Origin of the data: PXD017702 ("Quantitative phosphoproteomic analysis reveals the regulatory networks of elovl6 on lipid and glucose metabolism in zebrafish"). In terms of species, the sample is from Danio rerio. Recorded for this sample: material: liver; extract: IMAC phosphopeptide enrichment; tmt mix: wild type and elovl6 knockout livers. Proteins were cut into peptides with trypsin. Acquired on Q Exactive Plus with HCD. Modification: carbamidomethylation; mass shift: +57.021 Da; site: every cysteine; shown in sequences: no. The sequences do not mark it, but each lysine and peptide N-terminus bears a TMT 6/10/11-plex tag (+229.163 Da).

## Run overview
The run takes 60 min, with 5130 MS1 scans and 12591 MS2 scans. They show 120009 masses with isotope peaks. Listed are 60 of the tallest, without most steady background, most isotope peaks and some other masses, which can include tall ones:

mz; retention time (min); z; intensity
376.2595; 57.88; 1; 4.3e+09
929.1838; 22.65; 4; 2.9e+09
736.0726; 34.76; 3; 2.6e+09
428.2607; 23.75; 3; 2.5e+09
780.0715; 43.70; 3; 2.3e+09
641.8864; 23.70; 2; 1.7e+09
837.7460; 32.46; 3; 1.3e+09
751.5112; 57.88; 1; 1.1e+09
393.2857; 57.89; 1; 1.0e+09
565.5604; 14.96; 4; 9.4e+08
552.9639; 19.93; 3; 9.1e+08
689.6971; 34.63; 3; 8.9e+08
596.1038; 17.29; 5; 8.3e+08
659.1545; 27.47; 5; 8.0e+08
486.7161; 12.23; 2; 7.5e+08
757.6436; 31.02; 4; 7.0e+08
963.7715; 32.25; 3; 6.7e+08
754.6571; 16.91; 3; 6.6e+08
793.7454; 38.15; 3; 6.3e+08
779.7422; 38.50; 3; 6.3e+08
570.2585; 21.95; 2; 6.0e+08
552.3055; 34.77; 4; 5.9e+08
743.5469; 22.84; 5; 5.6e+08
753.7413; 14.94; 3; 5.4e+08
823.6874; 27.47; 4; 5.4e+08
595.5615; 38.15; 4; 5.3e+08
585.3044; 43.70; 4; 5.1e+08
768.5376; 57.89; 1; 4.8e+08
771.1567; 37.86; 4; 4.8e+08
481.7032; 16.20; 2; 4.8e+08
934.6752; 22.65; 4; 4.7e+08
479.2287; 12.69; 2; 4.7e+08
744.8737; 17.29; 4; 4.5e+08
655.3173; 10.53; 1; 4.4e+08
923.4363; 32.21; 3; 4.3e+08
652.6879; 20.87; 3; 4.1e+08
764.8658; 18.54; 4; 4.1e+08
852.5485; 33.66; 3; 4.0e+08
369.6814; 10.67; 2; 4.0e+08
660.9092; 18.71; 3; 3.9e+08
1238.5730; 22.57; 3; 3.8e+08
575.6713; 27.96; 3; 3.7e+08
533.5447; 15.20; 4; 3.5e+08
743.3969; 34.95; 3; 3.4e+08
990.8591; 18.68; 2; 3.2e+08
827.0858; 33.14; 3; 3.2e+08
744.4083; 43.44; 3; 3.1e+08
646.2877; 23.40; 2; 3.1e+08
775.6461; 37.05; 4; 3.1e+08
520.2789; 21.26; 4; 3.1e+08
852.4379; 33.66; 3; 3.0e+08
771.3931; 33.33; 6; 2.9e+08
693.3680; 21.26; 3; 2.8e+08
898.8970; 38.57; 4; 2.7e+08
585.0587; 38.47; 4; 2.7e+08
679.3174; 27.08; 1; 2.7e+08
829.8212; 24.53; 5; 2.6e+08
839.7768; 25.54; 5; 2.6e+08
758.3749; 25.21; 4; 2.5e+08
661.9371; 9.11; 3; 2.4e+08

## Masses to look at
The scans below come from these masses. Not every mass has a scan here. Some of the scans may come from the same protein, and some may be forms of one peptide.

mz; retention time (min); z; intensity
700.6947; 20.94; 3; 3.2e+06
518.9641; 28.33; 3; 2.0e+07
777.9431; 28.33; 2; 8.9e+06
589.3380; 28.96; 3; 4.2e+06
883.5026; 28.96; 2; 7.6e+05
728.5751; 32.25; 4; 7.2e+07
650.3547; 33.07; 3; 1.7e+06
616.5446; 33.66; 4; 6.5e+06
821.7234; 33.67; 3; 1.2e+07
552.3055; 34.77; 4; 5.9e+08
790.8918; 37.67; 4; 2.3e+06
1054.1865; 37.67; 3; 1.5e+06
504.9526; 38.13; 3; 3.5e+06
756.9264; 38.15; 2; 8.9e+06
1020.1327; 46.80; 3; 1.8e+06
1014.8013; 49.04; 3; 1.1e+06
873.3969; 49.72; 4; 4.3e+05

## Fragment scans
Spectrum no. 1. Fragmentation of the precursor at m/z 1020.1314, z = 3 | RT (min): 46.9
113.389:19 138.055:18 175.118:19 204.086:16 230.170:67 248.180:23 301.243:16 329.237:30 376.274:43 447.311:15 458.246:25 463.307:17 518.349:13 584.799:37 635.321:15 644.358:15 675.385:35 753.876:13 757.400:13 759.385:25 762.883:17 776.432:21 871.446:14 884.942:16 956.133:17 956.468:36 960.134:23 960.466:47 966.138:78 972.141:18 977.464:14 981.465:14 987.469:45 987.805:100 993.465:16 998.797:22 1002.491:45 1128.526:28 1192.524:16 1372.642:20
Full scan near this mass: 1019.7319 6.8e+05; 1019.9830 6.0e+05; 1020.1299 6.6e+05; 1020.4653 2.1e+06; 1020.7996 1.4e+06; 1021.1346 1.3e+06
Ion assignments: 175.118 [y1 +R], 1192.524 [y10], 329.237 [b1 +V], 644.358 [b3 +WE], 759.385 [b4 +D], 458.246 [b5++ +R], 757.400 [y7-CH4SO], 871.446 [y8-CH4SO], 1128.526 [y10-CH4SO], 1372.642 [y12-CH4SO], 584.799 [b8-H3PO4++], 635.321 [b9-H3PO4++], 762.883 [b12-H3PO4++], 884.942 [b14-H3PO4++], 301.243 [a1], 987.469 [parent-H3PO4+++], 998.797 [parent-CH4SO+++], 230.170 [cleaved tag], 987.805 [parent-H3PO4+++ M+1]
Best match: VWEDRPSS[Phospho]TGPTPFPCNPLTM[Oxidation]GMR, 0.60 / VWEDRPS[Phospho]STGPTPFPCNPLTM[Oxidation]GMR, 0.15 / VWEDRPS[Phospho]STGPTPFPCNPLTMGM[Oxidation]R, 0.10
The peaks do not settle the modification site.
Protein: Nuclear receptor corepressor 2 isoform X1 (ncor2, A0AC58G7M0)

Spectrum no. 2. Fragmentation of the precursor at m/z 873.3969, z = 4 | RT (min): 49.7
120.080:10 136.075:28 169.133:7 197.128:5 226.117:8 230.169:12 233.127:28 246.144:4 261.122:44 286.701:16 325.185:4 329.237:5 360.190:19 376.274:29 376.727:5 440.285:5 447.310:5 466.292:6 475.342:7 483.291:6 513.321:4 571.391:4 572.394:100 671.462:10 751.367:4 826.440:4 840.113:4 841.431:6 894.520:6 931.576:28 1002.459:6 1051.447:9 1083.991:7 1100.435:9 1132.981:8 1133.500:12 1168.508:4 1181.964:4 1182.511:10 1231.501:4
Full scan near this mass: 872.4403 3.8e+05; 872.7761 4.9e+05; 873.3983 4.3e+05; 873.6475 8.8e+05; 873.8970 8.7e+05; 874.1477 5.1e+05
Ion assignments: 376.274 [y1 +K], 475.342 [y2 +V], 572.394 [y3 +P], 286.701 [y3++], 671.462 [y4 +V], 931.576 [y6 +PY], 466.292 [y6++], 329.237 [b1 +V], 751.367 [b9-H3PO4++], 1100.435 [b15-H3PO4++], 1181.964 [b16-H3PO4++], 1231.501 [b17-H3PO4++], 169.133 [int(VP-CO)], 197.128 [int(VP)], 233.127 [int(PY-CO)], 261.122 [int(PY)], 360.190 [int(YVP)], 136.075 [Y immonium], 230.169 [cleaved tag]
Best match: VYS[Phospho]EKS[Phospho]ASEGS[Phospho]EDDDYVPYVPVK, 0.20 / VYSEKS[Phospho]AS[Phospho]EGS[Phospho]EDDDYVPYVPVK, 0.15 / VYS[Phospho]EKSAS[Phospho]EGS[Phospho]EDDDYVPYVPVK, 0.15 / VY[Phospho]SEKS[Phospho]ASEGS[Phospho]EDDDYVPYVPVK, 0.10
The peaks do not settle the modification site.
Protein: Probable ATP-dependent RNA helicase DDX41 (LOC108179221, A0AC58H8X8), if the peptide is right

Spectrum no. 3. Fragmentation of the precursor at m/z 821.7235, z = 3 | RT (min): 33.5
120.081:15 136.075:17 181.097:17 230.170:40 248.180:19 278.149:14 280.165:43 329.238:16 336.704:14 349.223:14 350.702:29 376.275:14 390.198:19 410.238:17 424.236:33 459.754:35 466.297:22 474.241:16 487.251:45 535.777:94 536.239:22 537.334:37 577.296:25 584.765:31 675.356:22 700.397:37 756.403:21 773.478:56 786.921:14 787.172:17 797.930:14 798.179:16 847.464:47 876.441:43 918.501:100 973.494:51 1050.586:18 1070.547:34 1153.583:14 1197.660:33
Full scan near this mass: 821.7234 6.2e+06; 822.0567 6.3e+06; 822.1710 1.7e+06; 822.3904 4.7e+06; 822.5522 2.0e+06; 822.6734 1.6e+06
Ion assignments: 474.241 [y5], 536.239 [y10++], 584.765 [y11++ +P], 329.238 [b1 +V], 466.297 [b2 +H], 537.334 [b3 +A], 700.397 [b4 +Y], 350.702 [b4++], 847.464 [b5 +F], 424.236 [b5++], 918.501 [b6 +A], 459.754 [b6++], 390.198 [y8-H3PO4++], 876.441 [y9-H3PO4], 973.494 [y10-H3PO4], 487.251 [y10-H3PO4++], 1070.547 [y11-H3PO4], 535.777 [y11-H3PO4++], 1197.660 [b9-H3PO4], 120.081 [F immonium], 136.075 [Y immonium], 230.170 [cleaved tag]
Best match: VHAYFAPVT[Phospho]PPPS[Phospho]VHGGGQR, 0.99
Protein: F-box/LRR-repeat protein 2 (fbxl2, Q6PBJ7)

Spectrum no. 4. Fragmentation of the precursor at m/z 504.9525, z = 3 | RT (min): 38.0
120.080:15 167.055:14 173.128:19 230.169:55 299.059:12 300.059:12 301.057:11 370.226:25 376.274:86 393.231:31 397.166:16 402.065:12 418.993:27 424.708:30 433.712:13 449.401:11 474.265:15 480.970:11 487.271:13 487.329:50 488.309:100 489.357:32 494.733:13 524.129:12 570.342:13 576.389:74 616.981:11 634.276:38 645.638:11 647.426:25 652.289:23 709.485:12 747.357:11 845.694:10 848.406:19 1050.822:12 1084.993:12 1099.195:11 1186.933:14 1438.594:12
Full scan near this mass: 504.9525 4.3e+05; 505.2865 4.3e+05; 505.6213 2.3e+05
Ion assignments: 376.274 [y1 +K], 489.357 [y2 +L], 576.389 [y3 +S], 647.426 [y4 +A], 397.166 [b1 +S[Phospho]], 652.289 [b4 +APS], 370.226 [b2-H3PO4], 634.276 [b4-H2O], 747.357 [b5-H2O], 848.406 [b6-H2O], 230.169 [cleaved tag]
Best match: S[Phospho]APSLTASLK, 0.99
Protein: Microtubule-associated serine/threonine-protein kinase 4 isoform X1 (mast4, A0AC58JM51)

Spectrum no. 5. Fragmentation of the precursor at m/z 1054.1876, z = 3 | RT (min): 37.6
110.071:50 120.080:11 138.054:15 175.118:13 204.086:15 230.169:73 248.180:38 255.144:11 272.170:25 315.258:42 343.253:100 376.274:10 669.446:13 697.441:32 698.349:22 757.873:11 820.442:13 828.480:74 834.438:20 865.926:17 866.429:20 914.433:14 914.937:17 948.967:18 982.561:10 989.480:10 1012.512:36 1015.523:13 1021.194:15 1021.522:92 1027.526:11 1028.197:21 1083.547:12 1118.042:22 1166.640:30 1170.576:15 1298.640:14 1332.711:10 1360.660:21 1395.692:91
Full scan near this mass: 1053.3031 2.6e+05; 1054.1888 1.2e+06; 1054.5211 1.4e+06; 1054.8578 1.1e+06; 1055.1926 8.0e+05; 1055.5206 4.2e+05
Ion assignments: 175.118 [y1 +R], 272.170 [y2 +P], 1012.512 [y9], 1083.547 [y10 +A], 1170.576 [y11 +S], 1298.640 [y13 +GA], 1395.692 [y14 +P], 698.349 [y14++], 865.926 [y17++ +PTH], 343.253 [b1 +L], 697.441 [b5], 828.480 [b6 +M], 982.561 [b8 +PG], 1166.640 [b10 +PS], 255.144 [y2-NH3], 757.873 [y15-H2O++], 948.967 [y19-H3PO4++], 1118.042 [y23-H3PO4++], 1360.660 [y28-H3PO4++], 1332.711 [b12-H3PO4], 834.438 [b15-H3PO4++], 315.258 [a1], 669.446 [a5], 1021.522 [parent-H3PO4+++], 110.071 [H immonium], 230.169 [cleaved tag], 866.429 [y17++ M+1]
Best match: LPSGIMPGPSPS[Phospho]PTHPGASAPTQGQTQPR, 0.90
Protein: Nuclear receptor corepressor 2 isoform X1 (ncor2, A0AC58G7M0)

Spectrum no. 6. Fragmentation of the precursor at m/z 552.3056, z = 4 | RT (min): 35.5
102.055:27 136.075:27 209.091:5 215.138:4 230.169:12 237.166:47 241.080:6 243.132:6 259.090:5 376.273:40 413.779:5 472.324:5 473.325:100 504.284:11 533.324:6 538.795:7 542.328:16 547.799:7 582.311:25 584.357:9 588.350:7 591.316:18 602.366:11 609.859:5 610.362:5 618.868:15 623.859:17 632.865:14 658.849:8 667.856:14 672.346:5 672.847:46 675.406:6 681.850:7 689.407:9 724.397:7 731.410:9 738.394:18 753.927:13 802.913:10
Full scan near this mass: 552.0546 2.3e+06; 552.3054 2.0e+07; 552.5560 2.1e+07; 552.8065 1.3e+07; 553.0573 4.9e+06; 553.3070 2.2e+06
Ion assignments: -
Best match: unidentified

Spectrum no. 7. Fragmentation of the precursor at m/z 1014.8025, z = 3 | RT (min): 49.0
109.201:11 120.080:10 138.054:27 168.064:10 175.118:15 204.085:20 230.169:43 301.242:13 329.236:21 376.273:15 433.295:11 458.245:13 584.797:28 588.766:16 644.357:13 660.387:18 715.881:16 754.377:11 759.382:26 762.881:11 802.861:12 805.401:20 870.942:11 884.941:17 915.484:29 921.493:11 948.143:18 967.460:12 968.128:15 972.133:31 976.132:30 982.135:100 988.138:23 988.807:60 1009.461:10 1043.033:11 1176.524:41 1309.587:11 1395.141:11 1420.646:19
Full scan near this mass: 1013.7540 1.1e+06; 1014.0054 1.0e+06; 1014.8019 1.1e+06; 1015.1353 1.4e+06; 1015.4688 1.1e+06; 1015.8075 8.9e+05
Ion assignments: 175.118 [y1 +R], 805.401 [y7], 1176.524 [y10 +PCN], 588.766 [y10++], 1420.646 [y12 +PF], 329.236 [b1 +V], 644.357 [b3 +WE], 759.382 [b4 +D], 915.484 [b5 +R], 458.245 [b5++], 584.797 [b8-H3PO4++], 762.881 [b12-H3PO4++], 802.861 [b12-H2O++], 884.941 [b14-H3PO4++], 301.242 [a1], 982.135 [parent-H3PO4+++], 120.080 [F immonium], 230.169 [cleaved tag]
Best match: VWEDRPSS[Phospho]TGPTPFPCNPLTMGMR, 0.55 / VWEDRPS[Phospho]STGPTPFPCNPLTMGMR, 0.25 / VWEDRPSSTGPT[Phospho]PFPCNPLTMGMR, 0.05
The peaks do not settle the modification site.
Protein: Nuclear receptor corepressor 2 isoform X1 (ncor2, A0AC58G7M0)

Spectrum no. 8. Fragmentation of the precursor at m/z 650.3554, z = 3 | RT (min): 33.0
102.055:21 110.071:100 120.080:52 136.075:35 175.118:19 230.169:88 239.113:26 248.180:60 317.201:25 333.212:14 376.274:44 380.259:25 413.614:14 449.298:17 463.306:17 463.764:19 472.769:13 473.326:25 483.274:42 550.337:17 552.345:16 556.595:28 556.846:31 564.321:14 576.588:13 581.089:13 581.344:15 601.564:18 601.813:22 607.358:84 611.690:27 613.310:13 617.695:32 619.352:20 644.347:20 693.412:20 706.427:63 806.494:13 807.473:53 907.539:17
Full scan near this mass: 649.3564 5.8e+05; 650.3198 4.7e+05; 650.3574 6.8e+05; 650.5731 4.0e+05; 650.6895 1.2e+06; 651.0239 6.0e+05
Ion assignments: 376.274 [y1 +K], 463.306 [y2 +S], 550.337 [y3 +S], 607.358 [y4 +G], 706.427 [y5 +V], 807.473 [y6 +T], 472.769 [y7++ +H], 317.201 [b1 +S], 463.764 [y7-H2O++], 483.274 [b3-H3PO4], 693.412 [b5-H3PO4], 806.494 [b6-H3PO4], 907.539 [b7-H3PO4], 613.310 [b9-H2O++], 617.695 [parent-H3PO4+++], 644.347 [parent-H2O+++], 239.113 [int(TH)], 110.071 [H immonium], 230.169 [cleaved tag]
Best match: SPS[Phospho]PLLTHTVGSSK, 0.98
Protein: Microtubule-associated serine/threonine-protein kinase 4 isoform X1 (mast4, A0AC58JM51)

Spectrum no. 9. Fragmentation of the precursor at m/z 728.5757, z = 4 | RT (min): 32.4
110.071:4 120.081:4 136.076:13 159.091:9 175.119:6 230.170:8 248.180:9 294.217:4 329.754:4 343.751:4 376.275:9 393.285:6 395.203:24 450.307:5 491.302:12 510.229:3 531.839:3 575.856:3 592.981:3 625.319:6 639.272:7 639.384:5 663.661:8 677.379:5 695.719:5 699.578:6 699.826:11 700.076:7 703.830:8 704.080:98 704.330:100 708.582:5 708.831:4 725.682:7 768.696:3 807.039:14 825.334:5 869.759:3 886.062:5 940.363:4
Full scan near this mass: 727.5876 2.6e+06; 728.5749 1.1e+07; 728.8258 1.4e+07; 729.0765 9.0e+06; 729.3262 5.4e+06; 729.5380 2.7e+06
Ion assignments: -
Best match: no confident match

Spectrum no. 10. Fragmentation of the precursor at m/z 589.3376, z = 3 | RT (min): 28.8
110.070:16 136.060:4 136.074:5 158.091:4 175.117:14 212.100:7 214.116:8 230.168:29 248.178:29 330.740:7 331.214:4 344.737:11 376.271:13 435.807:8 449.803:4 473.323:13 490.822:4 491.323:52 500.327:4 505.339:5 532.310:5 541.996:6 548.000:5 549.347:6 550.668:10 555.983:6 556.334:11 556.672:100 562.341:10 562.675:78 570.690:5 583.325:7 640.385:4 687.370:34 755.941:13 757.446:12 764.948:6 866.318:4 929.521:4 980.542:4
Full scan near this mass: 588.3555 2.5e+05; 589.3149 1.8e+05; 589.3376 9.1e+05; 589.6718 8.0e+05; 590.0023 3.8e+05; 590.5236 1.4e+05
Ion assignments: 175.117 [y1 +R], 687.370 [y6], 331.214 [b1 +T], 344.737 [b2++ +K], 449.803 [b4++ +PL], 158.091 [y1-NH3], 980.542 [y9-H3PO4], 491.323 [b5-H3PO4++], 640.385 [b8-H3PO4++], 556.672 [parent-H3PO4+++], 583.325 [parent-H2O+++], 212.100 [int(PN)], 230.168 [cleaved tag]
Best match: TKPLT[Phospho]PNSITR, 0.90
Protein: Chromodomain-helicase-DNA-binding protein 9 isoform X1 (chd9, A0A8M2BGA5)

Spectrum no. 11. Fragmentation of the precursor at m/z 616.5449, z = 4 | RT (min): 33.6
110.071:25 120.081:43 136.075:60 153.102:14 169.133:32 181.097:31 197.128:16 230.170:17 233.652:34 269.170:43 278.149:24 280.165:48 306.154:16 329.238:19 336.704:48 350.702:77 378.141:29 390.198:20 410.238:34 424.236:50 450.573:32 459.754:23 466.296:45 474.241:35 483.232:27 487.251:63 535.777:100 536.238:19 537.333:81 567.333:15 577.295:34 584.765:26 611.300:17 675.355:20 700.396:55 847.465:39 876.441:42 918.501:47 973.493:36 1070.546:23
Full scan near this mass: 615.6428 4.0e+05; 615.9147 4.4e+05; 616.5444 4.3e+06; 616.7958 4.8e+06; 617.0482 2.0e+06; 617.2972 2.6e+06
The same neutral mass as scan 3, in a different charge state and at about the same time. The peaks in common include scan 3's b4++, b5, b5++, b6, b6++, y5, y10++ and y11++.
Ion assignments: 474.241 [y5], 611.300 [y6 +H], 306.154 [y6++], 536.238 [y10++], 584.765 [y11++ +P], 329.238 [b1 +V], 466.296 [b2 +H], 233.652 [b2++], 537.333 [b3 +A], 269.170 [b3++], 700.396 [b4 +Y], 350.702 [b4++], 847.465 [b5 +F], 424.236 [b5++], 918.501 [b6 +A], 459.754 [b6++], 390.198 [y8-H3PO4++], 876.441 [y9-H3PO4], 973.493 [y10-H3PO4], 487.251 [y10-H3PO4++], 1070.546 [y11-H3PO4], 535.777 [y11-H3PO4++], 169.133 [int(PV-CO)], 197.128 [int(PV)], 378.141 [int(PVT[Phospho])], 110.071 [H immonium], 120.081 [F immonium], 136.075 [Y immonium], 230.170 [cleaved tag]
Best match: VHAYFAPVT[Phospho]PPPS[Phospho]VHGGGQR, 0.99
Protein: F-box/LRR-repeat protein 2 (fbxl2, Q6PBJ7)

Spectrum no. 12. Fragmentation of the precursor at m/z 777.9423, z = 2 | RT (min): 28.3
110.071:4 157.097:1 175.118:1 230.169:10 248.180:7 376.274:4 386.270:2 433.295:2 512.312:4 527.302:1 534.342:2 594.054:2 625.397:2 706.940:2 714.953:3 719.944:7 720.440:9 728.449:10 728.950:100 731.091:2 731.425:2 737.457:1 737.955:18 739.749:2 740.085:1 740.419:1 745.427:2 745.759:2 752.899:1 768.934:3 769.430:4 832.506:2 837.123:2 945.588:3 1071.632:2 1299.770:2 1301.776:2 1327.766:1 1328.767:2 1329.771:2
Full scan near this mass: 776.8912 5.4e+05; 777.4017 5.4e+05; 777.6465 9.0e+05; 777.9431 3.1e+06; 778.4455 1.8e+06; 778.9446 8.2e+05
Ion assignments: 376.274 [y1 +K], 433.295 [y2 +G], 534.342 [y3 +T], 832.506 [y7], 945.588 [y8 +L], 386.270 [b1 +R], 1071.632 [y10-H3PO4], 512.312 [b3-H3PO4], 625.397 [b4-H3PO4], 728.950 [parent-H3PO4++], 768.934 [parent-H2O++], 769.430 [parent-NH3++], 230.169 [cleaved tag]
Best match: RGS[Phospho]LGGALTGK, 0.99
Protein: Microtubule-associated serine/threonine-protein kinase 4 isoform X1 (mast4, A0AC58JM51)

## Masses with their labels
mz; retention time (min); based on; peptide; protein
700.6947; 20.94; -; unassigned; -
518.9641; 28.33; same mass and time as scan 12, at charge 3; RGS[Phospho]LGGALTGK; mast4
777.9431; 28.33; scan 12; RGS[Phospho]LGGALTGK; mast4
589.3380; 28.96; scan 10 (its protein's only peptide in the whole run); TKPLT[Phospho]PNSITR; chd9 (rests on one peptide)
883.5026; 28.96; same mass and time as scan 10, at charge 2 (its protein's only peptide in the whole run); TKPLT[Phospho]PNSITR; chd9 (rests on one peptide)
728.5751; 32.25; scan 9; unassigned; -
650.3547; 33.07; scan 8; SPS[Phospho]PLLTHTVGSSK; mast4
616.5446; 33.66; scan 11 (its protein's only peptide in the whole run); VHAYFAPVT[Phospho]PPPS[Phospho]VHGGGQR; fbxl2 (rests on one peptide)
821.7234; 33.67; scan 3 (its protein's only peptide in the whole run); VHAYFAPVT[Phospho]PPPS[Phospho]VHGGGQR; fbxl2 (rests on one peptide)
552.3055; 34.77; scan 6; unassigned; -
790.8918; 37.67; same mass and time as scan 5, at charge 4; LPSGIMPGPSPS[Phospho]PTHPGASAPTQGQTQPR; ncor2
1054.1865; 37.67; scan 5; LPSGIMPGPSPS[Phospho]PTHPGASAPTQGQTQPR; ncor2
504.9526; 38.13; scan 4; S[Phospho]APSLTASLK; mast4
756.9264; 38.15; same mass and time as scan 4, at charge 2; S[Phospho]APSLTASLK; mast4
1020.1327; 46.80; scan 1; VWEDRPSS[Phospho]TGPTPFPCNPLTM[Oxidation]GMR (site uncertain); ncor2
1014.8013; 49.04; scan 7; VWEDRPSS[Phospho]TGPTPFPCNPLTMGMR (site uncertain); ncor2
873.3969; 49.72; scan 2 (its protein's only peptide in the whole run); VYS[Phospho]EKS[Phospho]ASEGS[Phospho]EDDDYVPYVPVK (only a guess); Probable ATP-dependent RNA helicase DDX41 (A0AC58H8X8), if the peptide is right (rests on one peptide)

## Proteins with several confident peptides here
- Scans 1, 5 and 7: 2 peptides of Nuclear receptor corepressor 2 isoform X1 (ncor2, A0AC58G7M0). These scans cover residues 2306-2358 of its 2379 residues.
- Scans 4, 8 and 12: 3 peptides of Microtubule-associated serine/threonine-protein kinase 4 isoform X1 (mast4, A0AC58JM51). These scans cover residues 130-140, 171-180 and 1381-1394 of its 2592 residues.